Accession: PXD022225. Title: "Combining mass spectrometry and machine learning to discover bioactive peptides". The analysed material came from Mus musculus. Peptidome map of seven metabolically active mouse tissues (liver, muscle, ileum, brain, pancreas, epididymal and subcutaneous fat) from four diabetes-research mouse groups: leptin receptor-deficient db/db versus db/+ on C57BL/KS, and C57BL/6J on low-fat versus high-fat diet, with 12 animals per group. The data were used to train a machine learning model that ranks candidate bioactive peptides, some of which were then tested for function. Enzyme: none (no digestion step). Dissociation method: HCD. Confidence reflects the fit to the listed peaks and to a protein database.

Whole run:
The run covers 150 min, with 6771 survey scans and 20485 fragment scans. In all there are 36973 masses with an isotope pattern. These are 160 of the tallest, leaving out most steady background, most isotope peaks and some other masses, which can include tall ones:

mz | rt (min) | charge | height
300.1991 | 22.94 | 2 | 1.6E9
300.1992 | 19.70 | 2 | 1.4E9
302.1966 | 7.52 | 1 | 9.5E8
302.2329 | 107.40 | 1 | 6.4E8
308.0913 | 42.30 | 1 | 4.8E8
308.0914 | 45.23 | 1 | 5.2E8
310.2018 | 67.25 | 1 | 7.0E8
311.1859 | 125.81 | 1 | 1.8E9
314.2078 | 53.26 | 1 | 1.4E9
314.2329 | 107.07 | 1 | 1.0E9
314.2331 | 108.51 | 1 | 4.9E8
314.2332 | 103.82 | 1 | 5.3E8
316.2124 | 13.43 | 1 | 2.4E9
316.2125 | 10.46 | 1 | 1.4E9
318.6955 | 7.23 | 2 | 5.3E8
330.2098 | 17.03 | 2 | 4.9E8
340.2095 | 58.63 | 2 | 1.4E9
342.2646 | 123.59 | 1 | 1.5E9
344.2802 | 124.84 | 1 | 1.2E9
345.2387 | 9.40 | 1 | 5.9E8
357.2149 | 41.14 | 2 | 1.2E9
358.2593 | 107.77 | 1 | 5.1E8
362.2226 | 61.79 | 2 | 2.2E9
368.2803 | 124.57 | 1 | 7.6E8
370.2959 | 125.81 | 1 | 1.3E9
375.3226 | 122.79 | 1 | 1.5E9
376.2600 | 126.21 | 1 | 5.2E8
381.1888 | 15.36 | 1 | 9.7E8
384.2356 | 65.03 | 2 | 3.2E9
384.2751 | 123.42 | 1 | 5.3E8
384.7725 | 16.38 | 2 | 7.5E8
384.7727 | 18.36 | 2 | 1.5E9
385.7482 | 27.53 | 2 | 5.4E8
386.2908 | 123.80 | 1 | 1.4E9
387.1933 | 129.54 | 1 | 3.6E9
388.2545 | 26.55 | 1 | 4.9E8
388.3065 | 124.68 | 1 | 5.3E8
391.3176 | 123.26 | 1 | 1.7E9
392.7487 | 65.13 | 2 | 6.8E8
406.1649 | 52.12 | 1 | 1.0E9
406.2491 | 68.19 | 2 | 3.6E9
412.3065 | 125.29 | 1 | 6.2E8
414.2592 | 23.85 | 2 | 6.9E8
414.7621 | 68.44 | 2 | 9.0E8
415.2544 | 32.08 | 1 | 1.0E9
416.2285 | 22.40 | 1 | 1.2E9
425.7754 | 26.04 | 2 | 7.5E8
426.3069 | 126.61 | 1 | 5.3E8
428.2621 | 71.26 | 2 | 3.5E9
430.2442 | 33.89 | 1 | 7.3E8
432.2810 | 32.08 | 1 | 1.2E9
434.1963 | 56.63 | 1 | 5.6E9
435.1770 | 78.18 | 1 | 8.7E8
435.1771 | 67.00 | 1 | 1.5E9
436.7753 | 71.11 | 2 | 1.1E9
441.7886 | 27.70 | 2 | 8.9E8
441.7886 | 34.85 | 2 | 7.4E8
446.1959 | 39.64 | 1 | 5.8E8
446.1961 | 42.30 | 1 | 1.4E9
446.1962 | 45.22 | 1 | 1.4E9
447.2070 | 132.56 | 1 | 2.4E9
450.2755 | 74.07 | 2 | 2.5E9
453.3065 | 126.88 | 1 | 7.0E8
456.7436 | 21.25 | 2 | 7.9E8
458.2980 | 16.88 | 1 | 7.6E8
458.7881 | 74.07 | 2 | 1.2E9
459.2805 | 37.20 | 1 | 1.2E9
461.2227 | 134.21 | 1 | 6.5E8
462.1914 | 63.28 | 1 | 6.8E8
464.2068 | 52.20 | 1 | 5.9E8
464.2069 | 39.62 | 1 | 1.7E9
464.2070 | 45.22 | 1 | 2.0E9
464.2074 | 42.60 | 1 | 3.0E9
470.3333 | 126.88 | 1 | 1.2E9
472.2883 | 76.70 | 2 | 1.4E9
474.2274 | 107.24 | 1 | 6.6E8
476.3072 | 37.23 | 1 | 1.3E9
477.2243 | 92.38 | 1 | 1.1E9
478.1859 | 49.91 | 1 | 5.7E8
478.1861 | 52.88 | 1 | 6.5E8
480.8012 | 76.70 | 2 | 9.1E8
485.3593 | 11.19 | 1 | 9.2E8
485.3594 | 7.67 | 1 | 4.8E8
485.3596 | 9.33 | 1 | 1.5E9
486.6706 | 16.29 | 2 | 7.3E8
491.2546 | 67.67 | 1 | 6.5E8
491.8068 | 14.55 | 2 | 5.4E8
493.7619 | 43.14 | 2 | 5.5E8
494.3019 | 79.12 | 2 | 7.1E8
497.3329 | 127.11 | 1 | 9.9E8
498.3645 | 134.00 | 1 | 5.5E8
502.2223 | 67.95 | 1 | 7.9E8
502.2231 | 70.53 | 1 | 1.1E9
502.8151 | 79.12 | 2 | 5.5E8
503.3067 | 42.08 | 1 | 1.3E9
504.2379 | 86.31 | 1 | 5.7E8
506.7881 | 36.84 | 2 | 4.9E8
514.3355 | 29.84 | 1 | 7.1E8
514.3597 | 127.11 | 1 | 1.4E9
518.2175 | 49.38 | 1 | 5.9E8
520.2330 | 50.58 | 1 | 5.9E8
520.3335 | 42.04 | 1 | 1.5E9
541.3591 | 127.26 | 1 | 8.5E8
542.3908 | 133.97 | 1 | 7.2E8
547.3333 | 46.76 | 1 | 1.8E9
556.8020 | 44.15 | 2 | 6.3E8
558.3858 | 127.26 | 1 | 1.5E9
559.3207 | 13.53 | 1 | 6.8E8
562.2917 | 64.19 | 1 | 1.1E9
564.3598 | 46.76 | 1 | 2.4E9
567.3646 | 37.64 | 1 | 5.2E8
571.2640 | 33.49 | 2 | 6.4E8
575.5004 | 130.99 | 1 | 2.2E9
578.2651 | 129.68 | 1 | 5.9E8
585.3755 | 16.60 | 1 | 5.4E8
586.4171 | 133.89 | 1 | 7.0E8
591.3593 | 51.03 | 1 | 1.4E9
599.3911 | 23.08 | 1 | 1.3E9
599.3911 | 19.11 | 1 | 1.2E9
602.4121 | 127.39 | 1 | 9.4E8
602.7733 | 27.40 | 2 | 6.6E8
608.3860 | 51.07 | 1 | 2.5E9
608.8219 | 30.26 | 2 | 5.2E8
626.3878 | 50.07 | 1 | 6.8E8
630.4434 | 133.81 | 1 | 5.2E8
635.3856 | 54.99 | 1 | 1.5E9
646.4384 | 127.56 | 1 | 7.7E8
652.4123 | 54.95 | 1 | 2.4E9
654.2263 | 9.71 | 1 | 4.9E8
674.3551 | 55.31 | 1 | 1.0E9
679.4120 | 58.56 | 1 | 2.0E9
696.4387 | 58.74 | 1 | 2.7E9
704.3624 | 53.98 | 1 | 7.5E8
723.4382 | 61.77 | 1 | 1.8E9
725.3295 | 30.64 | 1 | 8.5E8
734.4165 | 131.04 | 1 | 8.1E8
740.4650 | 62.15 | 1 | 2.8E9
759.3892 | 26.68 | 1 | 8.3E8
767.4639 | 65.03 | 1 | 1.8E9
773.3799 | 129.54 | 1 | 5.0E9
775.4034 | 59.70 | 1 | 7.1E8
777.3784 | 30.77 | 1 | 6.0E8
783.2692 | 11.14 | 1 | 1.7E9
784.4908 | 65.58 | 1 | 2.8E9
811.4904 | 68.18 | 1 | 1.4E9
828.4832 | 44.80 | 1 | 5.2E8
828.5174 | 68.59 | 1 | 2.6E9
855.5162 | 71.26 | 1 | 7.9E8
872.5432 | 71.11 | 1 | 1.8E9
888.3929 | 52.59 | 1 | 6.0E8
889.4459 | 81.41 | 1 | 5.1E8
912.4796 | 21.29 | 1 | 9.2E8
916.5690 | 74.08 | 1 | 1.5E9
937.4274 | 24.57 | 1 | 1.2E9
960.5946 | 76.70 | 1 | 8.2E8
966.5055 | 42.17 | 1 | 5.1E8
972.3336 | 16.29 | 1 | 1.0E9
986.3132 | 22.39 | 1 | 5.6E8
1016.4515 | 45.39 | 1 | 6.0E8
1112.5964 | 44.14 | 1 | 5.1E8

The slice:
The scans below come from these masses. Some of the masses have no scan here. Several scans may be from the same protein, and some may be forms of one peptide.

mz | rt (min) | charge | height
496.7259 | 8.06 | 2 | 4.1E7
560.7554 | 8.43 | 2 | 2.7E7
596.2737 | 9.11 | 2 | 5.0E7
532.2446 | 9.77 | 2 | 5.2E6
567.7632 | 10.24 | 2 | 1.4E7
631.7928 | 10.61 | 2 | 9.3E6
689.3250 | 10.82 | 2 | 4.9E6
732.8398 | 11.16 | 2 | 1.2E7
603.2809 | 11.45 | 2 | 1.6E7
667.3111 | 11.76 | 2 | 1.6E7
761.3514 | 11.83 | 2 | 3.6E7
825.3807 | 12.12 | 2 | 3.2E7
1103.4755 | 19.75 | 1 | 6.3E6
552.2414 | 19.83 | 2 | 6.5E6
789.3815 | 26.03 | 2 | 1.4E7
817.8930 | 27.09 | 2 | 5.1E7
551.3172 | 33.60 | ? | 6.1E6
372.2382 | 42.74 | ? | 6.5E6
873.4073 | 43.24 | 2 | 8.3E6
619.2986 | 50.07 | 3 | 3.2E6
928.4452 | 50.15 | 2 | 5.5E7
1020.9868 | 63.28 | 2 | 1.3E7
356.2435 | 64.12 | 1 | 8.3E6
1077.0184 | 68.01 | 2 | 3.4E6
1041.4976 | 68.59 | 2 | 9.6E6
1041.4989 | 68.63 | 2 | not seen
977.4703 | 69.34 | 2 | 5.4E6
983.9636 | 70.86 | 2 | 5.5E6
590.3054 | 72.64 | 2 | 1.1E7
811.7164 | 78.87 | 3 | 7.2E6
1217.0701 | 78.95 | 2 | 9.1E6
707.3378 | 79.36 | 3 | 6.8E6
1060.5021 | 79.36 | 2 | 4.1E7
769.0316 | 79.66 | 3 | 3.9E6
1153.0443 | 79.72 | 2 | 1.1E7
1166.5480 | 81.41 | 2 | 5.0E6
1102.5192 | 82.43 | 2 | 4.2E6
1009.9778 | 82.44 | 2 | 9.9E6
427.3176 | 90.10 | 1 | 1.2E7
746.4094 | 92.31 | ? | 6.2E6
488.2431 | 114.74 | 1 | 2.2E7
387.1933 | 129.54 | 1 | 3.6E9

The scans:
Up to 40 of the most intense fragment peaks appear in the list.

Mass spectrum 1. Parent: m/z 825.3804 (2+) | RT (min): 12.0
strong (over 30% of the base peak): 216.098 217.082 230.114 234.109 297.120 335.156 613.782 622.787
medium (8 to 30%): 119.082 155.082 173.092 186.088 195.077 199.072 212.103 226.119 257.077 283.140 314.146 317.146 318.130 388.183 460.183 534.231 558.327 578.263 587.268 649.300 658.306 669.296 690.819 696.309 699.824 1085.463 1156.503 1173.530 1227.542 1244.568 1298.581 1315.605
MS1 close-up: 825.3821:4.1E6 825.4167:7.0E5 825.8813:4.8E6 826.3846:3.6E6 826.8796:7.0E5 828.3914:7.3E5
Possible sequences: {"QGQYVHTGSSGAAATQS": "90%"}
Labelled peaks: 155.082 = internal AT-H2O, 173.092 = internal AT, 186.088 = b_2, 212.103 = internal TQ-H2O, 216.098 = y_2-H2O, 217.082 = y_2-NH3, 230.114 = internal TQ, 234.109 = y_2, 297.120 = b_3-NH3, 314.146 = b_3, 317.146 = y_3-H2O, 318.130 = y_3-NH3, 335.156 = y_3, 388.183 = y_4-H2O, 460.183 = b_4-NH3, 578.263 = b_12-H2O 2+, 587.268 = b_12 2+, 613.782 = b_13-H2O 2+, 622.787 = b_13 2+, 649.300 = b_14-H2O 2+, 658.306 = b_14 2+, 696.309 = b_6-NH3, 699.824 = b_15-H2O 2+, 1085.463 = b_11-NH3, 1156.503 = b_12-NH3, 1173.530 = b_12, 1227.542 = b_13-NH3, 1244.568 = b_13, 1298.581 = b_14-NH3, 1315.605 = b_14

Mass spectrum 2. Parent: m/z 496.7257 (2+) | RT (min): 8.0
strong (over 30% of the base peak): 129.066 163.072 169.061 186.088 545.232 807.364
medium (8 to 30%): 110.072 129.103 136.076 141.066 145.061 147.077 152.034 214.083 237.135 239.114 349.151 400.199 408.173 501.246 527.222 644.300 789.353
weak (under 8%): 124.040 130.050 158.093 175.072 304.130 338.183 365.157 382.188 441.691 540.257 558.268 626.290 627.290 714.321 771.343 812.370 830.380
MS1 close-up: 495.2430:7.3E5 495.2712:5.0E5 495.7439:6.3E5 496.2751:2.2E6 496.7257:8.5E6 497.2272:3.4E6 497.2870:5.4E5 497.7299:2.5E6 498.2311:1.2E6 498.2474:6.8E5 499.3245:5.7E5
Possible sequences: {"GQYVHTGSSG": "99%"}
Labelled peaks: 110.072 = imm(H), 136.076 = imm(Y), 145.061 = y_2-H2O, 147.077 = internal SS-CO, 158.093 = a_2, 163.072 = y_2, 169.061 = b_2-NH3, 175.072 = internal SS, 186.088 = b_2, 237.135 = internal VH, 239.114 = internal HT, 338.183 = internal VHT, 349.151 = b_3, 400.199 = internal YVH, 408.173 = y_5, 501.246 = internal YVHT, 527.222 = y_6-H2O, 545.232 = y_6, 626.290 = y_7-H2O, 644.300 = y_7, 789.353 = y_8-H2O, 807.364 = y_8, 812.370 = b_8-H2O, 830.380 = b_8

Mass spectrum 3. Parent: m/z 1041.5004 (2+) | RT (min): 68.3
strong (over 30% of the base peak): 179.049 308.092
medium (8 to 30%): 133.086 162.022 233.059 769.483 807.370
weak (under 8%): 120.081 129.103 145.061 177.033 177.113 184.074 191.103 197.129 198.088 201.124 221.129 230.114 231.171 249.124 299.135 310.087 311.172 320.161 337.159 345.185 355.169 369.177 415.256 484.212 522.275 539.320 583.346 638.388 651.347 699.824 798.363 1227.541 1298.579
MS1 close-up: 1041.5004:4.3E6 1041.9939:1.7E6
Possible sequences: {"QGQYVHTGSSGAAATQSLFTA": "60%"}
Labelled peaks: 120.081 = imm(F), 191.103 = y_2, 320.161 = y_3-H2O, 699.824 = b_15-H2O 2+, 807.370 = b_17-H2O 2+, 1227.541 = b_13-NH3, 1298.579 = b_14-NH3

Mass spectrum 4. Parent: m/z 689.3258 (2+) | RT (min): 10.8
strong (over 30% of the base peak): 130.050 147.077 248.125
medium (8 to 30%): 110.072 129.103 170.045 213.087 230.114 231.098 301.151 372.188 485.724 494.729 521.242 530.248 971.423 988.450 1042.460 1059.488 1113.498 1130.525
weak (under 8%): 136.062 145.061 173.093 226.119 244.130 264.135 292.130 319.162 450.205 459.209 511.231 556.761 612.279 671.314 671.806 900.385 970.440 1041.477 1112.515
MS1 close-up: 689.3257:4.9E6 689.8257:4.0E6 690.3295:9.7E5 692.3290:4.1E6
Possible sequences: {"QYVHTGSSGAAATQ": "90%"}
Labelled peaks: 110.072 = imm(H), 130.050 = y_1-NH3, 145.061 = internal GS, 147.077 = y_1, 173.093 = internal AT, 226.119 = internal AAT-H2O, 230.114 = y_2-H2O, 231.098 = y_2-NH3, 244.130 = internal AAT, 248.125 = y_2, 264.135 = a_2, 292.130 = b_2, 301.151 = y_3-H2O, 319.162 = y_3, 372.188 = y_4-H2O, 450.205 = b_9-H2O 2+, 459.209 = b_9 2+, 485.724 = b_10-H2O 2+, 494.729 = b_10 2+, 511.231 = b_4-NH3, 521.242 = b_11-H2O 2+, 530.248 = b_11 2+, 556.761 = b_12-H2O 2+, 612.279 = b_5-NH3, 900.385 = b_9-NH3, 970.440 = b_10-H2O, 971.423 = b_10-NH3, 988.450 = b_10, 1041.477 = b_11-H2O, 1042.460 = b_11-NH3, 1059.488 = b_11, 1112.515 = b_12-H2O, 1113.498 = b_12-NH3, 1130.525 = b_12

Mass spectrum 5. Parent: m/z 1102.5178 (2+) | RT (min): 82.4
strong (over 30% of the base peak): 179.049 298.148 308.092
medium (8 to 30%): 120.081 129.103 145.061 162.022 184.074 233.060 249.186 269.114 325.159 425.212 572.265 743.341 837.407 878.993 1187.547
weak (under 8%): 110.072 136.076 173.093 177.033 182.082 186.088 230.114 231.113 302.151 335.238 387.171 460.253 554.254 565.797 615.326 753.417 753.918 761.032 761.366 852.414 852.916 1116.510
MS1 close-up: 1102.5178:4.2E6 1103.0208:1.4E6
Possible sequences: {"GQYVHTGSSGAAATQSLFTASY": "90%"}
Labelled peaks: 110.072 = imm(H), 120.081 = imm(F), 136.076 = imm(Y), 182.082 = y_1, 186.088 = b_2, 269.114 = y_2, 1116.510 = b_12, 1187.547 = b_13

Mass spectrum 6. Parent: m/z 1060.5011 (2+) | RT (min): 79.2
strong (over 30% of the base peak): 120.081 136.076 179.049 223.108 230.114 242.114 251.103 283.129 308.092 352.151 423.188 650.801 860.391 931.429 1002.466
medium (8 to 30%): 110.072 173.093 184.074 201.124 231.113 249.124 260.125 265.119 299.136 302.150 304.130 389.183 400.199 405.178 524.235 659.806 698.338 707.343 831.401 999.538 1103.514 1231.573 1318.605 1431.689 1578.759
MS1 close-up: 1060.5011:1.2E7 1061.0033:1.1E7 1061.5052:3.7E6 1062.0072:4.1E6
Possible sequences: {"YVHTGSSGAAATQSLFTASYT": "99%"}
Labelled peaks: 110.072 = imm(H), 120.081 = imm(F), 136.076 = imm(Y), 173.093 = internal AT, 201.124 = internal SL, 223.108 = internal SY-CO, 230.114 = internal TQ, 231.113 = internal FT-H2O, 242.114 = internal TAS-H2O, 249.124 = internal FT, 251.103 = internal SY, 260.125 = internal TAS, 265.119 = y_2-H2O, 283.129 = y_2, 352.151 = y_3-H2O, 400.199 = b_3, 423.188 = y_4-H2O, 524.235 = y_5-H2O, 650.801 = b_14-H2O 2+, 659.806 = b_14 2+, 707.343 = b_15-H2O 2+, 831.401 = b_17-H2O 2+, 860.391 = b_9, 931.429 = b_10, 1002.466 = b_11, 1103.514 = b_12, 1231.573 = b_13, 1318.605 = b_14, 1431.689 = b_15, 1578.759 = b_16

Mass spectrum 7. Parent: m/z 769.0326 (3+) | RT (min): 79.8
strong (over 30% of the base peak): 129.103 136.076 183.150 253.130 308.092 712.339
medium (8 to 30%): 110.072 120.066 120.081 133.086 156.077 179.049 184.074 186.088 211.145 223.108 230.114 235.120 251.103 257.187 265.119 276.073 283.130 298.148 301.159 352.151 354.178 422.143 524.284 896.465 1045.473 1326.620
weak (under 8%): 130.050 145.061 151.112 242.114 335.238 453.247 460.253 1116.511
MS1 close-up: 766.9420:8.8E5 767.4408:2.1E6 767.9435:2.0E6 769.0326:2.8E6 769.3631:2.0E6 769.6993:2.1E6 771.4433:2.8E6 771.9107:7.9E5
Against scan 5, this peptide measures about 101.05 Da heavier. Recurring here: scan 5's b_2 and b_12. Shifted by that mass: scan 5's y_1 to 283.130 (y_2 here).
Possible sequences: {"GQYVHTGSSGAAATQSLFTASYT": "60%"}
Labelled peaks: 110.072 = imm(H), 120.066 = y_1, 120.081 = imm(F), 136.076 = imm(Y), 186.088 = b_2, 265.119 = y_2-H2O, 283.130 = y_2, 352.151 = y_3-H2O, 1045.473 = b_11, 1116.511 = b_12

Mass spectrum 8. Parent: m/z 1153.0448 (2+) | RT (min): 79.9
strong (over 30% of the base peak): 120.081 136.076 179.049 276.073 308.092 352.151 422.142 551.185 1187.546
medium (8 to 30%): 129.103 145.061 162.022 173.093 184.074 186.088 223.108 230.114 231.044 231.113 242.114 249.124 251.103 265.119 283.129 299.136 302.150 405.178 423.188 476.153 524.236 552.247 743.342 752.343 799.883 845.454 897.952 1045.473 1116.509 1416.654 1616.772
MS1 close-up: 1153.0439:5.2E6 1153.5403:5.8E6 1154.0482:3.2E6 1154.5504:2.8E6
Relative to scan 5, the neutral mass is about 101.05 Da heavier. Recurring here: that scan's b_2, b_12 and b_13. Moved by the same mass: scan 5's y_1 to 283.129 (y_2 here).
Possible sequences: {"GQYVHTGSSGAAATQSLFTASYT": "90%"}
Labelled peaks: 120.081 = imm(F), 136.076 = imm(Y), 186.088 = b_2, 265.119 = y_2-H2O, 283.129 = y_2, 352.151 = y_3-H2O, 423.188 = y_4-H2O, 524.236 = y_5-H2O, 743.342 = b_7, 752.343 = b_16 2+, 799.883 = b_17-H2O 2+, 1045.473 = b_11, 1116.509 = b_12, 1187.546 = b_13, 1416.654 = b_15, 1616.772 = b_17

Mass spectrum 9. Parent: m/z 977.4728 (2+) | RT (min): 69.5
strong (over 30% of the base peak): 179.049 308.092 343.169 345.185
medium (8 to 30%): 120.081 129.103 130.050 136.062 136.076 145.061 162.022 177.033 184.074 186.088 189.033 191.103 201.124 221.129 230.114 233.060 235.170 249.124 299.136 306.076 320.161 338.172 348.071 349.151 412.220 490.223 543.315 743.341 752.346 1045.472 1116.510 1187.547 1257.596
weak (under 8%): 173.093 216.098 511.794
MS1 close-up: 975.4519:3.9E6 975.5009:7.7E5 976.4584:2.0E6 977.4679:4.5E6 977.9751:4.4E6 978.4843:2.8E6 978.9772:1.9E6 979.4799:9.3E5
Against scan 5, the neutral mass is about 250.09 Da lighter. Recurring here: scan 5's b_2, b_12 and b_13.
Possible sequences: {"GQYVHTGSSGAAATQSLFTA": "90%"}
Labelled peaks: 120.081 = imm(F), 136.076 = imm(Y), 173.093 = y_2-H2O, 186.088 = b_2, 191.103 = y_2, 216.098 = internal SGA, 320.161 = y_3-H2O, 338.172 = y_3, 349.151 = b_3, 752.346 = b_16 2+, 1045.472 = b_11, 1116.510 = b_12, 1187.547 = b_13

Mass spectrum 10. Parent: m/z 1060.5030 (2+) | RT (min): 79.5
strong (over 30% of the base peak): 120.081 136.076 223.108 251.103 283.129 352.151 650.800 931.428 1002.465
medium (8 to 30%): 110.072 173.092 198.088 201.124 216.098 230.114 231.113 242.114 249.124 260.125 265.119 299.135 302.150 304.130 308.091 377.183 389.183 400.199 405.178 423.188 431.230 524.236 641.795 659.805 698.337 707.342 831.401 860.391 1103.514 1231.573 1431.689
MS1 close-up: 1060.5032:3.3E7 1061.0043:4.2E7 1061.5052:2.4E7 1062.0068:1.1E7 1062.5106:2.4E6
Same precursor as scan 6 and at about the same time. The peaks in common include that scan's b_9, b_10, b_11, b_12, b_13, b_14 2+, b_15 and y_2.
Possible sequences: {"YVHTGSSGAAATQSLFTASYT": "90%"}
Labelled peaks: 110.072 = imm(H), 120.081 = imm(F), 136.076 = imm(Y), 173.092 = internal AT, 198.088 = internal QS-H2O, 201.124 = internal SL, 216.098 = internal QS, 223.108 = internal SY-CO, 230.114 = internal TQ, 231.113 = internal FT-H2O, 242.114 = internal TAS-H2O, 249.124 = internal FT, 251.103 = internal SY, 260.125 = internal TAS, 265.119 = y_2-H2O, 283.129 = y_2, 352.151 = y_3-H2O, 400.199 = b_3, 423.188 = y_4-H2O, 524.236 = y_5-H2O, 650.800 = b_14-H2O 2+, 659.805 = b_14 2+, 707.342 = b_15-H2O 2+, 831.401 = b_17-H2O 2+, 860.391 = b_9, 931.428 = b_10, 1002.465 = b_11, 1103.514 = b_12, 1231.573 = b_13, 1431.689 = b_15

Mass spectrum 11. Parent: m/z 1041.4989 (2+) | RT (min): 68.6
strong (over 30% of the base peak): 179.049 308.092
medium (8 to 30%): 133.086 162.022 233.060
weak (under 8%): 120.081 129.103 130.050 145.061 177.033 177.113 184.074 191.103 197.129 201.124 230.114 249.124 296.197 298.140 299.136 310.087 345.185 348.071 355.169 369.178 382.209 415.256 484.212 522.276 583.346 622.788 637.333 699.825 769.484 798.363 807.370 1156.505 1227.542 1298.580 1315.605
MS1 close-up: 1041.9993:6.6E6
Possible sequences: {"QGQYVHTGSSGAAATQSLFTA": "60%"}
Labelled peaks: 120.081 = imm(F), 191.103 = y_2, 622.788 = b_13 2+, 699.825 = b_15-H2O 2+, 807.370 = b_17-H2O 2+, 1156.505 = b_12-NH3, 1227.542 = b_13-NH3, 1298.580 = b_14-NH3, 1315.605 = b_14

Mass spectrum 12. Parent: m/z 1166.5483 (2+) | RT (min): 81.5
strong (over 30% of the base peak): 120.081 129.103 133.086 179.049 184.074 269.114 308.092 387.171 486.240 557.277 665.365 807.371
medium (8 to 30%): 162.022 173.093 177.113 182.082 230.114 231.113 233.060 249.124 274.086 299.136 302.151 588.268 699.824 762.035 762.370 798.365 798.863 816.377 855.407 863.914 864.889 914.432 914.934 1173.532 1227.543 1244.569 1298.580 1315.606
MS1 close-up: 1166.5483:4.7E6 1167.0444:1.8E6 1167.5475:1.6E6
Against scan 5, this peptide measures about 128.06 Da heavier. Shared peaks include scan 5's y_1 and y_2. Shifted by that mass: that scan's b_12 to 1244.569 (b_13 here), b_13 to 1315.606 (b_14 here).
Possible sequences: {"QGQYVHTGSSGAAATQSLFTASY": "90%"}
Labelled peaks: 120.081 = imm(F), 182.082 = y_1, 269.114 = y_2, 588.268 = y_5, 699.824 = b_15-H2O 2+, 807.371 = b_17-H2O 2+, 816.377 = b_17 2+, 863.914 = b_18-H2O 2+, 1173.532 = b_12, 1227.543 = b_13-NH3, 1244.569 = b_13, 1298.580 = b_14-NH3, 1315.606 = b_14

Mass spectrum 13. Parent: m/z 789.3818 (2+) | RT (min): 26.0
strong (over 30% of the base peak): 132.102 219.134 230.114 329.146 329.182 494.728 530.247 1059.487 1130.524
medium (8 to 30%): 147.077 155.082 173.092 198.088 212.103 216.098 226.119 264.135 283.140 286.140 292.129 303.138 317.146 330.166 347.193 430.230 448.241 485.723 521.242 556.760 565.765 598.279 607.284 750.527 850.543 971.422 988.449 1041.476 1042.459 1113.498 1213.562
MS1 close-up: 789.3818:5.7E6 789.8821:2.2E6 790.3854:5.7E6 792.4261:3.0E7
Relative to scan 4, this peptide measures about 200.11 Da heavier. Recurring here: scan 4's b_2, b_10, b_10 2+, b_11, b_11 2+ and b_12. Shifted by that mass: that scan's y_1 to 347.193 (y_3 here), y_2 to 448.241 (y_4 here).
Possible sequences: {"QYVHTGSSGAAATQSL": "90%"}
Labelled peaks: 132.102 = y_1, 155.082 = internal AT-H2O, 173.092 = internal AT, 198.088 = internal QS-H2O, 212.103 = internal TQ-H2O, 216.098 = internal QS, 219.134 = y_2, 230.114 = internal TQ, 264.135 = a_2, 292.129 = b_2, 317.146 = internal TQS, 329.182 = y_3-H2O, 330.166 = y_3-NH3, 347.193 = y_3, 430.230 = y_4-H2O, 448.241 = y_4, 485.723 = b_10-H2O 2+, 494.728 = b_10 2+, 521.242 = b_11-H2O 2+, 530.247 = b_11 2+, 556.760 = b_12-H2O 2+, 565.765 = b_12 2+, 607.284 = b_13-H2O 2+, 971.422 = b_10-NH3, 988.449 = b_10, 1041.476 = b_11-H2O, 1042.459 = b_11-NH3, 1059.487 = b_11, 1113.498 = b_12-NH3, 1130.524 = b_12, 1213.562 = b_13-H2O

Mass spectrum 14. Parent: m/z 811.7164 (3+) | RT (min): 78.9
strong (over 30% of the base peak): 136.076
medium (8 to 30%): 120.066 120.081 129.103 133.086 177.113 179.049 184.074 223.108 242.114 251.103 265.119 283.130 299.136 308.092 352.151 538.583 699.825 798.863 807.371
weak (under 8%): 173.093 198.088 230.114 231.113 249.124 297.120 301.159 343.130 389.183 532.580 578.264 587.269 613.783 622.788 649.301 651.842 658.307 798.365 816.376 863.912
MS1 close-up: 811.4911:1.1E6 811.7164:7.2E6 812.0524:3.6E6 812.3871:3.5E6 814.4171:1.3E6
Relative to scan 1, the neutral mass is about 783.38 Da heavier. Recurring here: that scan's b_12 2+, b_13 2+ and b_14 2+.
Possible sequences: {"QGQYVHTGSSGAAATQSLFTASYT": "90%"}
Labelled peaks: 120.066 = y_1, 120.081 = imm(F), 136.076 = imm(Y), 173.093 = internal AT, 223.108 = internal SY-CO, 230.114 = internal TQ, 231.113 = internal FT-H2O, 249.124 = internal FT, 251.103 = internal SY, 265.119 = y_2-H2O, 283.130 = y_2, 297.120 = b_3-NH3, 352.151 = y_3-H2O, 578.264 = b_12-H2O 2+, 587.269 = b_12 2+, 613.783 = b_13-H2O 2+, 622.788 = b_13 2+, 649.301 = b_14-H2O 2+, 658.307 = b_14 2+, 699.825 = b_15-H2O 2+, 807.371 = b_17-H2O 2+, 816.376 = b_17 2+, 863.912 = b_18-H2O 2+

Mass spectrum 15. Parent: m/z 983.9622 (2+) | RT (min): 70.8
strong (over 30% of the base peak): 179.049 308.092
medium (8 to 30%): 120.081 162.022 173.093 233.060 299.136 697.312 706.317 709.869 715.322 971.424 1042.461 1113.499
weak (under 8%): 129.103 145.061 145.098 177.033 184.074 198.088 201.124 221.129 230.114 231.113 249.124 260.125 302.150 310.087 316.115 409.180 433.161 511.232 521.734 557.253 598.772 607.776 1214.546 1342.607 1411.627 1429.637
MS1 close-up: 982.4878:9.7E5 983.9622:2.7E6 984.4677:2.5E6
Possible sequences: {"(-17.03)-QYVHTGSSGAAATQSLFTAS": "90%"}
Labelled peaks: 120.081 = imm(F), 260.125 = y_3-H2O, 511.232 = b_4, 521.734 = b_11 2+, 557.253 = b_12 2+, 598.772 = b_13-H2O 2+, 607.776 = b_13 2+, 706.317 = b_15-H2O 2+, 715.322 = b_15 2+, 971.424 = b_10, 1042.461 = b_11, 1113.499 = b_12, 1214.546 = b_13, 1342.607 = b_14, 1411.627 = b_15-H2O, 1429.637 = b_15

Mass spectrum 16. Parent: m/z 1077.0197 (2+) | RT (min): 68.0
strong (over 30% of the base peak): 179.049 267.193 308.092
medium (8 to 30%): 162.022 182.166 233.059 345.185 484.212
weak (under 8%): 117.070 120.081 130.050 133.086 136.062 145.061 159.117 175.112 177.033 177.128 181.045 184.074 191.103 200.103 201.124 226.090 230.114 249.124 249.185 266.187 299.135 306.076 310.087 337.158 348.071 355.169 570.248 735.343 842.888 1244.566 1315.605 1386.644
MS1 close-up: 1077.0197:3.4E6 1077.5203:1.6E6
Against scan 9, the neutral mass is about 199.09 Da heavier. Recurring here: scan 9's y_2. Moved by the same mass: scan 9's b_11 to 1244.566 (b_13 here), b_12 to 1315.605 (b_14 here), b_13 to 1386.644 (b_15 here).
Possible sequences: {"AQGQYVHTGSSGAAATQSLFTA": "60%"}
Labelled peaks: 120.081 = imm(F), 191.103 = y_2, 200.103 = b_2, 735.343 = b_16-H2O 2+, 842.888 = b_18-H2O 2+, 1244.566 = b_13, 1315.605 = b_14, 1386.644 = b_15

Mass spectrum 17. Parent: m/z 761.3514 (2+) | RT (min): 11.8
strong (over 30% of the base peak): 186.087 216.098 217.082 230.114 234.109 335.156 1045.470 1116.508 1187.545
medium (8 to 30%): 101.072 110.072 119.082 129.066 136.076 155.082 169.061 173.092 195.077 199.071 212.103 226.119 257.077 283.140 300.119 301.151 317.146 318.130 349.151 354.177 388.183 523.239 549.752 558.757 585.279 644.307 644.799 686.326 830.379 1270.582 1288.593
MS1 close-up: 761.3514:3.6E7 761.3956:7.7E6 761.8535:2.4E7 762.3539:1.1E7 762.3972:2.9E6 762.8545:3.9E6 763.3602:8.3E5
Relative to scan 1, this peptide measures about 128.06 Da lighter. Recurring here: that scan's y_2 and y_3. Shifted by that mass, divided by the ion's charge: scan 1's b_3 to 186.087 (b_2 here), b_12 to 1045.470 (b_11 here), b_12 2+ to 523.239 (b_11 2+ here), b_13 to 1116.508 (b_12 here), b_13 2+ to 558.757 (b_12 2+ here).
Possible sequences: {"GQYVHTGSSGAAATQS": "99%"}
Labelled peaks: 101.072 = imm(Q), 110.072 = imm(H), 129.066 = internal GA, 136.076 = imm(Y), 155.082 = internal AT-H2O, 169.061 = b_2-NH3, 173.092 = internal AT, 186.087 = b_2, 212.103 = internal TQ-H2O, 216.098 = y_2-H2O, 217.082 = y_2-NH3, 230.114 = internal TQ, 234.109 = y_2, 283.140 = internal ATQ-H2O, 301.151 = internal ATQ, 317.146 = y_3-H2O, 318.130 = y_3-NH3, 335.156 = y_3, 349.151 = b_3, 388.183 = y_4-H2O, 523.239 = b_11 2+, 549.752 = b_12-H2O 2+, 558.757 = b_12 2+, 585.279 = b_5, 644.799 = b_14 2+, 686.326 = b_6, 830.379 = b_8, 1045.470 = b_11, 1116.508 = b_12, 1187.545 = b_13, 1270.582 = b_14-H2O, 1288.593 = b_14

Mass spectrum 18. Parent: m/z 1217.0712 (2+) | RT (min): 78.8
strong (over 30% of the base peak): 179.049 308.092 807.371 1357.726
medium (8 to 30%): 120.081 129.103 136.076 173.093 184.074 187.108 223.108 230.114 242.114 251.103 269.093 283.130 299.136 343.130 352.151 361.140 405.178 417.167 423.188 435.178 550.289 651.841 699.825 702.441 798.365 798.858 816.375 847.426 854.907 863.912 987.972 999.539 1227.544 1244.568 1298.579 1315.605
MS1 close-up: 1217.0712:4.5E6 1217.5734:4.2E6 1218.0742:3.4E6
Against scan 12, the neutral mass is about 101.05 Da heavier. The peaks in common include that scan's b_13, b_14 and b_17 2+. Moved by the same mass: that scan's y_1 to 283.130 (y_2 here).
Possible sequences: {"QGQYVHTGSSGAAATQSLFTASYT": "60%"}
Labelled peaks: 120.081 = imm(F), 136.076 = imm(Y), 283.130 = y_2, 352.151 = y_3-H2O, 423.188 = y_4-H2O, 699.825 = b_15-H2O 2+, 807.371 = b_17-H2O 2+, 816.375 = b_17 2+, 863.912 = b_18-H2O 2+, 987.972 = b_20-H2O 2+, 1227.544 = b_13-NH3, 1244.568 = b_13, 1298.579 = b_14-NH3, 1315.605 = b_14

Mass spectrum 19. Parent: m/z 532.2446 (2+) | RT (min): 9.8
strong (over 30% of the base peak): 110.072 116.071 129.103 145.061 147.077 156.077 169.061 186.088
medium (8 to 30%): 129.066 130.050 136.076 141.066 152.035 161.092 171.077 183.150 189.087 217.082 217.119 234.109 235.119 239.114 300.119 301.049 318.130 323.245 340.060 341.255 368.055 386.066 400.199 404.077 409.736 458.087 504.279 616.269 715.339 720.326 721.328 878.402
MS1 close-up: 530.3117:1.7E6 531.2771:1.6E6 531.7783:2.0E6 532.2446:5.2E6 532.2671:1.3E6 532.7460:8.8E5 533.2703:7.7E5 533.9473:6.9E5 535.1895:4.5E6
Compared with scan 2, this peptide measures about 71.04 Da heavier. The peaks in common include that scan's b_2. Moved by the same mass: scan 2's y_2 to 234.109 (y_3 here), y_6 to 616.269 (y_7 here), y_7 to 715.339 (y_8 here), y_8 to 878.402 (y_9 here).
Possible sequences: {"GQYVHTGSSGA": "99%"}
Labelled peaks: 110.072 = imm(H), 129.066 = y_2-H2O, 136.076 = imm(Y), 147.077 = y_2, 169.061 = b_2-NH3, 186.088 = b_2, 234.109 = y_3, 400.199 = internal YVH, 616.269 = y_7, 715.339 = y_8, 878.402 = y_9

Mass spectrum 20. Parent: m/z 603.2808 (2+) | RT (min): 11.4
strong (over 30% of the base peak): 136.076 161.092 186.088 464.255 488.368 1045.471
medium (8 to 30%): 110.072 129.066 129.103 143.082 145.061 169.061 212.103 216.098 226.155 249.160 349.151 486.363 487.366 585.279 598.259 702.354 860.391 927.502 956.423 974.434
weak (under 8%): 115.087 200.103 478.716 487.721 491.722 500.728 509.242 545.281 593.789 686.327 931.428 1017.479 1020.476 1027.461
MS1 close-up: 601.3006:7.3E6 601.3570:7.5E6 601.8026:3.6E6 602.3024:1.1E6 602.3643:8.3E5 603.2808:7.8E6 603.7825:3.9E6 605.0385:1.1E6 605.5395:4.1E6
Against scan 2, the neutral mass is about 213.11 Da heavier. The peaks in common include scan 2's b_2 and b_3. Shifted by that mass: that scan's y_8 to 1020.476 (y_11 here).
Possible sequences: {"GQYVHTGSSGAAA": "99%"}
Labelled peaks: 110.072 = imm(H), 129.066 = internal GA, 136.076 = imm(Y), 143.082 = y_2-H2O, 145.061 = internal GS, 161.092 = y_2, 169.061 = b_2-NH3, 186.088 = b_2, 200.103 = internal GAA, 216.098 = internal SGA, 349.151 = b_3, 478.716 = b_10-H2O 2+, 487.721 = b_10 2+, 585.279 = b_5, 686.327 = b_6, 956.423 = b_10-H2O, 974.434 = b_10, 1017.479 = a_11, 1020.476 = y_11, 1027.461 = b_11-H2O, 1045.471 = b_11

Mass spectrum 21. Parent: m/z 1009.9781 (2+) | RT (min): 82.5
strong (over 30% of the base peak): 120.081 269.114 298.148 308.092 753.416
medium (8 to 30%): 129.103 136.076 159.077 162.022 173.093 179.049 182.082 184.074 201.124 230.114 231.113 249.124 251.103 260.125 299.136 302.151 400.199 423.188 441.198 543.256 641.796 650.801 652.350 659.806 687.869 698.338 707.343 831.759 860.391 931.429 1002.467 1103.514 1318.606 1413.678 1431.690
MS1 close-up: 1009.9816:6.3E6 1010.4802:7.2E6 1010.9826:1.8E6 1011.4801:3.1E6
Compared with scan 6, the neutral mass is about 101.05 Da lighter. Shared peaks include scan 6's b_3, b_9, b_10, b_11, b_12, b_14, b_14 2+ and b_15. Shifted by that mass: scan 6's y_2 to 182.082 (y_1 here).
Possible sequences: {"YVHTGSSGAAATQSLFTASY": "99%"}
Labelled peaks: 120.081 = imm(F), 136.076 = imm(Y), 159.077 = internal TG, 173.093 = internal AT, 182.082 = y_1, 201.124 = internal SL, 230.114 = internal TQ, 231.113 = internal FT-H2O, 249.124 = internal FT, 251.103 = y_2-H2O, 260.125 = internal TAS, 269.114 = y_2, 400.199 = b_3, 423.188 = y_4-H2O, 441.198 = y_4, 543.256 = b_12-H2O 2+, 650.801 = b_14-H2O 2+, 659.806 = b_14 2+, 707.343 = b_15-H2O 2+, 860.391 = b_9, 931.429 = b_10, 1002.467 = b_11, 1103.514 = b_12, 1318.606 = b_14, 1413.678 = b_15-H2O, 1431.690 = b_15

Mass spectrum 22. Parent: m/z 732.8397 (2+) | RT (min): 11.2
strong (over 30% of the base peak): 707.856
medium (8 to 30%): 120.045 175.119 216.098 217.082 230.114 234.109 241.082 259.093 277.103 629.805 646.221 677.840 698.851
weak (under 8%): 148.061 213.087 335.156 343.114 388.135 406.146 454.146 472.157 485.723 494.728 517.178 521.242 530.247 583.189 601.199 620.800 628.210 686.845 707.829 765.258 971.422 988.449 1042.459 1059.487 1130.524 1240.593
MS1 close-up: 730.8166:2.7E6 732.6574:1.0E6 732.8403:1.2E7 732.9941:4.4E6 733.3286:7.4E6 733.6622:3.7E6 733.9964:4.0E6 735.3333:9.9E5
Compared with scan 17, the neutral mass is about 57.02 Da lighter. The peaks in common include that scan's y_2 and y_3. Moved by the same mass, divided by the ion's charge: scan 17's b_11 to 988.449 (b_10 here), b_11 2+ to 494.728 (b_10 2+ here), b_12 to 1059.487 (b_11 here), b_12 2+ to 530.247 (b_11 2+ here), b_13 to 1130.524 (b_12 here).
Possible sequences: {"QYVHTGSSGAAATQS": "90%"}
Labelled peaks: 216.098 = y_2-H2O, 217.082 = y_2-NH3, 234.109 = y_2, 335.156 = y_3, 485.723 = b_10-H2O 2+, 494.728 = b_10 2+, 521.242 = b_11-H2O 2+, 530.247 = b_11 2+, 971.422 = b_10-NH3, 988.449 = b_10, 1042.459 = b_11-NH3, 1059.487 = b_11, 1130.524 = b_12

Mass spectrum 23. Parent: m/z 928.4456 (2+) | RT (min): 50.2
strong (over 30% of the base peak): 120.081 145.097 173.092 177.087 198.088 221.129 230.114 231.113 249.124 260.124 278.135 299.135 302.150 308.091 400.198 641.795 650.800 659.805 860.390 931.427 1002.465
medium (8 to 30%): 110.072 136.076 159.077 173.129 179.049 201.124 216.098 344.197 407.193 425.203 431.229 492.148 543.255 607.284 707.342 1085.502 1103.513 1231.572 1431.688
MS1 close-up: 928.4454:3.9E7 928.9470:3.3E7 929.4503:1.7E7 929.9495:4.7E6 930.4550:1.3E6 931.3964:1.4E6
Relative to scan 21, the neutral mass is about 163.07 Da lighter. Recurring here: scan 21's b_3, b_9, b_10, b_11, b_12, b_14 2+ and b_15. Moved by the same mass: that scan's y_4 to 278.135 (y_3 here).
Possible sequences: {"YVHTGSSGAAATQSLFTAS": "99%"}
Labelled peaks: 110.072 = imm(H), 120.081 = imm(F), 136.076 = imm(Y), 145.097 = internal AT-CO, 159.077 = y_2-H2O, 173.092 = internal AT, 173.129 = internal SL-CO, 177.087 = y_2, 198.088 = internal QS-H2O, 201.124 = internal SL, 216.098 = internal QS, 221.129 = internal FT-CO, 230.114 = internal TQ, 231.113 = internal FT-H2O, 249.124 = internal FT, 260.124 = y_3-H2O, 278.135 = y_3, 400.198 = b_3, 407.193 = y_4-H2O, 425.203 = y_4, 543.255 = b_12-H2O 2+, 607.284 = b_13-H2O 2+, 650.800 = b_14-H2O 2+, 659.805 = b_14 2+, 707.342 = b_15-H2O 2+, 860.390 = b_9, 931.427 = b_10, 1002.465 = b_11, 1085.502 = b_12-H2O, 1103.513 = b_12, 1231.572 = b_13, 1431.688 = b_15

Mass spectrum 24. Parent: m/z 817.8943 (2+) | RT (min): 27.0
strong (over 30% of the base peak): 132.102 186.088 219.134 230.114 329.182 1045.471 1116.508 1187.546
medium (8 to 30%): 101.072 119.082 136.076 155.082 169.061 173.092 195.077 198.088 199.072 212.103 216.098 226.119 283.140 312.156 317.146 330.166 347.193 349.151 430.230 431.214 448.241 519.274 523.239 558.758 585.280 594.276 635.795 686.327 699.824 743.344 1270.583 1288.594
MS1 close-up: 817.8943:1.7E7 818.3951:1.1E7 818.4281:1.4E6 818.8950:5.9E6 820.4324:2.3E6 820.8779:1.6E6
Compared with scan 13, this peptide measures about 57.03 Da heavier. The peaks in common include that scan's y_1, y_2, y_3 and y_4. Moved by the same mass, divided by the ion's charge: that scan's b_2 to 349.151 (b_3 here), b_10 to 1045.471 (b_11 here), b_10 2+ to 523.239 (b_11 2+ here), b_11 to 1116.508 (b_12 here), b_11 2+ to 558.758 (b_12 2+ here).
Possible sequences: {"GQYVHTGSSGAAATQSL": "99%"}
Labelled peaks: 101.072 = imm(Q), 132.102 = y_1, 136.076 = imm(Y), 155.082 = internal AT-H2O, 169.061 = b_2-NH3, 173.092 = internal AT, 186.088 = b_2, 198.088 = internal QS-H2O, 212.103 = internal TQ-H2O, 216.098 = internal QS, 219.134 = y_2, 230.114 = internal TQ, 317.146 = internal TQS, 329.182 = y_3-H2O, 330.166 = y_3-NH3, 347.193 = y_3, 349.151 = b_3, 430.230 = y_4-H2O, 431.214 = y_4-NH3, 448.241 = y_4, 519.274 = y_5, 523.239 = b_11 2+, 558.758 = b_12 2+, 585.280 = b_5, 594.276 = b_13 2+, 635.795 = b_14-H2O 2+, 686.327 = b_6, 699.824 = b_15-H2O 2+, 743.344 = b_7, 1045.471 = b_11, 1116.508 = b_12, 1187.546 = b_13, 1270.583 = b_14-H2O, 1288.594 = b_14

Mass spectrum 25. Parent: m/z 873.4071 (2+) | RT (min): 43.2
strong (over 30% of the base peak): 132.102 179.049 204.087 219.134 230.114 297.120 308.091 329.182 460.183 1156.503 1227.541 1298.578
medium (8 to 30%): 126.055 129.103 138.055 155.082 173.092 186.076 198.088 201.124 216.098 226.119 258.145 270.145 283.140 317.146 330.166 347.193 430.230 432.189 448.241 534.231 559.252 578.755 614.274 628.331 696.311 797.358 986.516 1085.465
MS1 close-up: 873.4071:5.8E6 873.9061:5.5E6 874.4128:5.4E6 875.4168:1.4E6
Relative to scan 24, the neutral mass is about 111.03 Da heavier. Shared peaks include scan 24's y_1, y_2, y_3 and y_4. Shifted by that mass: that scan's b_2 to 297.120 (b_3 here), b_3 to 460.183 (b_4 here), b_5 to 696.311 (b_6 here), b_6 to 797.358 (b_7 here), b_11 to 1156.503 (b_12 here).
Possible sequences: {"(-17.03)-QGQYVHTGSSGAAATQSL": "99%"}
Labelled peaks: 132.102 = y_1, 155.082 = internal AT-H2O, 173.092 = internal AT, 198.088 = internal QS-H2O, 201.124 = y_2-H2O, 216.098 = internal QS, 219.134 = y_2, 230.114 = internal TQ, 297.120 = b_3, 317.146 = internal TQS, 329.182 = y_3-H2O, 330.166 = y_3-NH3, 347.193 = y_3, 430.230 = y_4-H2O, 432.189 = a_4, 448.241 = y_4, 460.183 = b_4, 534.231 = b_11-H2O 2+, 559.252 = b_5, 578.755 = b_12 2+, 614.274 = b_13 2+, 696.311 = b_6, 797.358 = b_7, 1085.465 = b_11, 1156.503 = b_12, 1227.541 = b_13, 1298.578 = b_14

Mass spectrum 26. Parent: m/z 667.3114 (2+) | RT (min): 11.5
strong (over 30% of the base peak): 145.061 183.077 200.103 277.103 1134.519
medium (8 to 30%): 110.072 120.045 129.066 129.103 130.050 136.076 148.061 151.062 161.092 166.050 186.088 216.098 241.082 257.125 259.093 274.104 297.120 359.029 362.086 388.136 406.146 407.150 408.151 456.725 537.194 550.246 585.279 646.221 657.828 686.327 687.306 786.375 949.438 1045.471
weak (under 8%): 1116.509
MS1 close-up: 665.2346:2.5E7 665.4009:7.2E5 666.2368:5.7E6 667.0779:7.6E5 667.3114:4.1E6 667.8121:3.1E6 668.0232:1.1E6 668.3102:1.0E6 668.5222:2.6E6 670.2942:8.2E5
Possible sequences: {"AQGQYVHTGSSGAA": "99%"}
Labelled peaks: 110.072 = imm(H), 136.076 = imm(Y), 161.092 = y_2, 183.077 = b_2-NH3, 200.103 = b_2, 216.098 = internal SGA, 257.125 = b_3, 550.246 = y_7, 687.306 = y_8, 786.375 = y_9, 949.438 = y_10, 1116.509 = b_11, 1134.519 = y_12

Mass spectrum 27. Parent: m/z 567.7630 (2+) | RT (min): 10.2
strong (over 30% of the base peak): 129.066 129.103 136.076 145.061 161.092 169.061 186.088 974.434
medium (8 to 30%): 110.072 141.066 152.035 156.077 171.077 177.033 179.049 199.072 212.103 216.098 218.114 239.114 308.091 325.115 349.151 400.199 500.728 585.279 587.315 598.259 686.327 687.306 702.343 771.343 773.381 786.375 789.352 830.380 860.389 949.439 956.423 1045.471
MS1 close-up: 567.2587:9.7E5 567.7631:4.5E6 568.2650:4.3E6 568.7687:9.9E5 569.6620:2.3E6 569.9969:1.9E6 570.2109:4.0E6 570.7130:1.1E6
Compared with scan 20, the neutral mass is about 71.04 Da lighter. Recurring here: scan 20's b_2, b_3, b_5, b_6, b_10, b_11 and y_2. Shifted by that mass: that scan's y_11 to 949.439 (y_10 here).
Possible sequences: {"GQYVHTGSSGAA": "99%"}
Labelled peaks: 110.072 = imm(H), 129.066 = internal GA, 136.076 = imm(Y), 145.061 = internal GS, 161.092 = y_2, 169.061 = b_2-NH3, 186.088 = b_2, 216.098 = internal SGA, 218.114 = y_3, 239.114 = internal HT, 349.151 = b_3, 400.199 = internal YVH, 585.279 = b_5, 686.327 = b_6, 687.306 = y_8, 786.375 = y_9, 830.380 = b_8, 949.439 = y_10, 956.423 = b_10-H2O, 974.434 = b_10, 1045.471 = b_11

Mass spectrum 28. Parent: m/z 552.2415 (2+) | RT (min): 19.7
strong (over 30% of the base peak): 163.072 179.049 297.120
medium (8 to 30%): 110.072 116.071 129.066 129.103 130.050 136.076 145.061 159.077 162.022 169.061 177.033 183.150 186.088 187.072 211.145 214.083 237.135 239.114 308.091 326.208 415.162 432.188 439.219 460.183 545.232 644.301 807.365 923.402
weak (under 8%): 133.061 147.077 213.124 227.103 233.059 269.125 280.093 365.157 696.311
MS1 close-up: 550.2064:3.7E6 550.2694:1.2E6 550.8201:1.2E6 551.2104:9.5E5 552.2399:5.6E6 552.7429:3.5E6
Relative to scan 25, this peptide measures about 642.33 Da lighter. The peaks in common include that scan's b_3, b_4 and b_6.
Possible sequences: {"(-17.03)-QGQYVHTGSSG": "99%"}
Labelled peaks: 110.072 = imm(H), 136.076 = imm(Y), 145.061 = y_2-H2O, 159.077 = internal TG, 163.072 = y_2, 169.061 = b_2, 186.088 = internal GQ, 237.135 = internal VH, 239.114 = internal HT, 269.125 = a_3, 280.093 = b_3-NH3, 297.120 = b_3, 432.188 = a_4, 460.183 = b_4, 545.232 = y_6, 644.301 = y_7, 696.311 = b_6, 807.365 = y_8, 923.402 = b_9-H2O

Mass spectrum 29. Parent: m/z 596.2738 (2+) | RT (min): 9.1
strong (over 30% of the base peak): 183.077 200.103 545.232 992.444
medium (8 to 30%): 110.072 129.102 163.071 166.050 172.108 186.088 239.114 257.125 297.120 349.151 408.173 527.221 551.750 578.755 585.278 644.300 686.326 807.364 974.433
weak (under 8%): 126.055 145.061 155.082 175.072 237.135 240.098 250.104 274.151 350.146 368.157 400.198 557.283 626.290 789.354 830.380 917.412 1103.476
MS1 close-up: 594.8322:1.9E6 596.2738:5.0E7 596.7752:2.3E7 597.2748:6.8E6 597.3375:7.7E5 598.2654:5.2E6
Relative to scan 26, this peptide measures about 142.08 Da lighter. Recurring here: scan 26's b_2 and b_3. Moved by the same mass: that scan's y_7 to 408.173 (y_5 here), y_8 to 545.232 (y_6 here), y_9 to 644.300 (y_7 here), y_10 to 807.364 (y_8 here), y_12 to 992.444 (y_10 here).
Possible sequences: {"AQGQYVHTGSSG": "99%"}
Labelled peaks: 110.072 = imm(H), 145.061 = y_2-H2O, 163.071 = y_2, 172.108 = a_2, 175.072 = internal SS, 183.077 = b_2-NH3, 186.088 = internal QG, 200.103 = b_2, 237.135 = internal VH, 239.114 = b_3-H2O, 240.098 = b_3-NH3, 250.104 = y_3, 257.125 = b_3, 349.151 = internal GQY, 368.157 = b_4-NH3, 400.198 = internal YVH, 408.173 = y_5, 527.221 = y_6-H2O, 545.232 = y_6, 551.750 = y_11-H2O 2+, 626.290 = y_7-H2O, 644.300 = y_7, 789.354 = y_8-H2O, 807.364 = y_8, 917.412 = y_9-H2O, 974.433 = y_10-H2O, 992.444 = y_10, 1103.476 = y_11-NH3

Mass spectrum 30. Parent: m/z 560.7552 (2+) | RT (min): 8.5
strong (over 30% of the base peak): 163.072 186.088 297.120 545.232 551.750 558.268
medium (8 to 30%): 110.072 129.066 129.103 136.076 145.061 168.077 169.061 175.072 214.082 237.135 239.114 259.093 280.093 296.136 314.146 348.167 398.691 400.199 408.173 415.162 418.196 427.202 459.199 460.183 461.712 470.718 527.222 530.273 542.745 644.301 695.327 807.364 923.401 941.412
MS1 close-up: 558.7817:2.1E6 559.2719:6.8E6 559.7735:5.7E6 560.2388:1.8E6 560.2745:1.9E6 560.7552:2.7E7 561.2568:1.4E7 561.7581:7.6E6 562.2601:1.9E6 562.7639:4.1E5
Relative to scan 28, the neutral mass is about 17.03 Da heavier. The peaks in common include scan 28's y_2, y_6, y_7 and y_8. Shifted by that mass: that scan's b_2 to 186.088, b_3 to 314.146.
Possible sequences: {"QGQYVHTGSSG": "99%"}
Labelled peaks: 110.072 = imm(H), 136.076 = imm(Y), 145.061 = y_2-H2O, 163.072 = y_2, 168.077 = b_2-H2O, 169.061 = b_2-NH3, 175.072 = internal SS, 186.088 = b_2, 237.135 = internal VH, 239.114 = internal HT, 296.136 = b_3-H2O, 297.120 = b_3-NH3, 314.146 = b_3, 348.167 = b_6-H2O 2+, 398.691 = b_7-H2O 2+, 400.199 = internal YVH, 408.173 = y_5, 427.202 = b_8-H2O 2+, 459.199 = b_4-H2O, 460.183 = b_4-NH3, 470.718 = b_9-H2O 2+, 527.222 = y_6-H2O, 545.232 = y_6, 551.750 = p-H2O 2+, 558.268 = b_5-H2O, 644.301 = y_7, 695.327 = b_6-H2O, 807.364 = y_8, 941.412 = b_9-NH3

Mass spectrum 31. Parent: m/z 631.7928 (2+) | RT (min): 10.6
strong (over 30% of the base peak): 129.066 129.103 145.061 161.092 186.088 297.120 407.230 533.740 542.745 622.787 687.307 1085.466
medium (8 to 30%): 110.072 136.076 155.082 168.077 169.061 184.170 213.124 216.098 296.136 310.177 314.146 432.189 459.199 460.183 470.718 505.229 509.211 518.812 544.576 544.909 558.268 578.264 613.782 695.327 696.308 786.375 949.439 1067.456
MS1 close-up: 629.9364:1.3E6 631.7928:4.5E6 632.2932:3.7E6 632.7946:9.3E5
Against scan 26, this peptide measures about 71.04 Da lighter. Recurring here: scan 26's y_2, y_8, y_9 and y_10. Shifted by that mass: scan 26's b_3 to 186.088 (b_2 here).
Possible sequences: {"QGQYVHTGSSGAA": "90%"}
Labelled peaks: 110.072 = imm(H), 129.066 = internal GA, 136.076 = imm(Y), 145.061 = internal GS, 161.092 = y_2, 168.077 = b_2-H2O, 169.061 = b_2-NH3, 186.088 = b_2, 216.098 = internal SGA, 296.136 = b_3-H2O, 297.120 = b_3-NH3, 314.146 = b_3, 459.199 = b_4-H2O, 460.183 = b_4-NH3, 470.718 = b_9-H2O 2+, 542.745 = b_11-H2O 2+, 558.268 = b_5-H2O, 578.264 = b_12-H2O 2+, 622.787 = p-H2O 2+, 687.307 = y_8, 695.327 = b_6-H2O, 696.308 = b_6-NH3, 786.375 = y_9, 949.439 = y_10, 1085.466 = b_11-NH3

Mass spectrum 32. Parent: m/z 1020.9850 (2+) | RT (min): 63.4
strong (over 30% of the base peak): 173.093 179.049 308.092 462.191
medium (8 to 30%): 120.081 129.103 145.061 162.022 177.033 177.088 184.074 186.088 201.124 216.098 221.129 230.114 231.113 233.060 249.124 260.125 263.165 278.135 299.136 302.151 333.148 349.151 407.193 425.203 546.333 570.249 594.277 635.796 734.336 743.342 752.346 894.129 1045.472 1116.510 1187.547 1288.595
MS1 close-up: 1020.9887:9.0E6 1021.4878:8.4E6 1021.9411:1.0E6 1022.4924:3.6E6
Against scan 9, the neutral mass is about 87.02 Da heavier. The peaks in common include that scan's b_2, b_3, b_11, b_12, b_13 and b_16 2+. Moved by the same mass: scan 9's y_2 to 278.135 (y_3 here), y_3 to 425.203 (y_4 here).
Possible sequences: {"GQYVHTGSSGAAATQSLFTAS": "99%"}
Labelled peaks: 120.081 = imm(F), 177.088 = y_2, 186.088 = b_2, 216.098 = internal SGA, 260.125 = y_3-H2O, 278.135 = y_3, 349.151 = b_3, 407.193 = y_4-H2O, 425.203 = y_4, 594.277 = b_13 2+, 635.796 = b_14-H2O 2+, 743.342 = b_7, 752.346 = b_16 2+, 1045.472 = b_11, 1116.510 = b_12, 1187.547 = b_13, 1288.595 = b_14

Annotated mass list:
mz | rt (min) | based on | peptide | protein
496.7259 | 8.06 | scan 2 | GQYVHTGSSG | Aldob
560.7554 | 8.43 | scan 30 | QGQYVHTGSSG | Aldob
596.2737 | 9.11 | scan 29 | AQGQYVHTGSSG | Aldob
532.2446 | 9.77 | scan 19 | GQYVHTGSSGA | Aldob
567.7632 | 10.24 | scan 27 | GQYVHTGSSGAA | Aldob
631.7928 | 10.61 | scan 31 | QGQYVHTGSSGAA | Aldob
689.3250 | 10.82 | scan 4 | QYVHTGSSGAAATQ | Aldob
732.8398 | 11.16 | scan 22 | QYVHTGSSGAAATQS | Aldob
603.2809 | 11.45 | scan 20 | GQYVHTGSSGAAA | Aldob
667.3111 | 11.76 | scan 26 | AQGQYVHTGSSGAA | Aldob
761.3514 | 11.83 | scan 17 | GQYVHTGSSGAAATQS | Aldob
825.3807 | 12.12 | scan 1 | QGQYVHTGSSGAAATQS | Aldob
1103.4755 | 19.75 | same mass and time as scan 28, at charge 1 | (-17.03)-QGQYVHTGSSG | Aldob
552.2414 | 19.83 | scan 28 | (-17.03)-QGQYVHTGSSG | Aldob
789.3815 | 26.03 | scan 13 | QYVHTGSSGAAATQSL | Aldob
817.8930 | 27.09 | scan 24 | GQYVHTGSSGAAATQSL | Aldob
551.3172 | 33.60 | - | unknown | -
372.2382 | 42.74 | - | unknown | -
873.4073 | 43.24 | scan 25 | (-17.03)-QGQYVHTGSSGAAATQSL | Aldob
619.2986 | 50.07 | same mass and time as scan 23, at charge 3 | YVHTGSSGAAATQSLFTAS | Aldob
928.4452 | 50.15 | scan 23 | YVHTGSSGAAATQSLFTAS | Aldob
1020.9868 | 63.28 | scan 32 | GQYVHTGSSGAAATQSLFTAS | Aldob
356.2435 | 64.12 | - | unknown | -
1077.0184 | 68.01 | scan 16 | AQGQYVHTGSSGAAATQSLFTA (uncertain) | Aldob, if the peptide is right
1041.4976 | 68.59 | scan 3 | QGQYVHTGSSGAAATQSLFTA (uncertain) | Aldob, if the peptide is right
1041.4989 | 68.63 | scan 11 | QGQYVHTGSSGAAATQSLFTA (uncertain) | Aldob, if the peptide is right
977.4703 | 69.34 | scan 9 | GQYVHTGSSGAAATQSLFTA | Aldob
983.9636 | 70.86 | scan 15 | (-17.03)-QYVHTGSSGAAATQSLFTAS | Aldob
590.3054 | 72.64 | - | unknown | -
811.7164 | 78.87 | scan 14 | QGQYVHTGSSGAAATQSLFTASYT | Aldob
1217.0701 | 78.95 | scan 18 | QGQYVHTGSSGAAATQSLFTASYT (uncertain) | Aldob, if the peptide is right
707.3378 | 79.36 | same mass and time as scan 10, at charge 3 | YVHTGSSGAAATQSLFTASYT | Aldob
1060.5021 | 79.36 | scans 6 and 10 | YVHTGSSGAAATQSLFTASYT | Aldob
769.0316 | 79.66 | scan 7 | GQYVHTGSSGAAATQSLFTASYT (uncertain) | Aldob, if the peptide is right
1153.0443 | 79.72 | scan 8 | GQYVHTGSSGAAATQSLFTASYT | Aldob
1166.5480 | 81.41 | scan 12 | QGQYVHTGSSGAAATQSLFTASY | Aldob
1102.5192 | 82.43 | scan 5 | GQYVHTGSSGAAATQSLFTASY | Aldob
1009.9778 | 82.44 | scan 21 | YVHTGSSGAAATQSLFTASY | Aldob
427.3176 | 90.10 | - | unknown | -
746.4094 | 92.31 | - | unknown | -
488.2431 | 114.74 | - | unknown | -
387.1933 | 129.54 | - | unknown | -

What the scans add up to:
- Scans 1, 2, 4, 5, 6, 8, 9, 10, 12, 13, 14, 15, 17, 19, 20, 21, 22, 23, 24, 25, 26, 27, 28, 29, 30, 31 and 32: 25 peptides of Fructose-bisphosphate aldolase B (Aldob, Q91Y97). These scans cover residues 339-363 of its 364 residues. Scans 3, 7, 11, 16 and 18 may belong here too.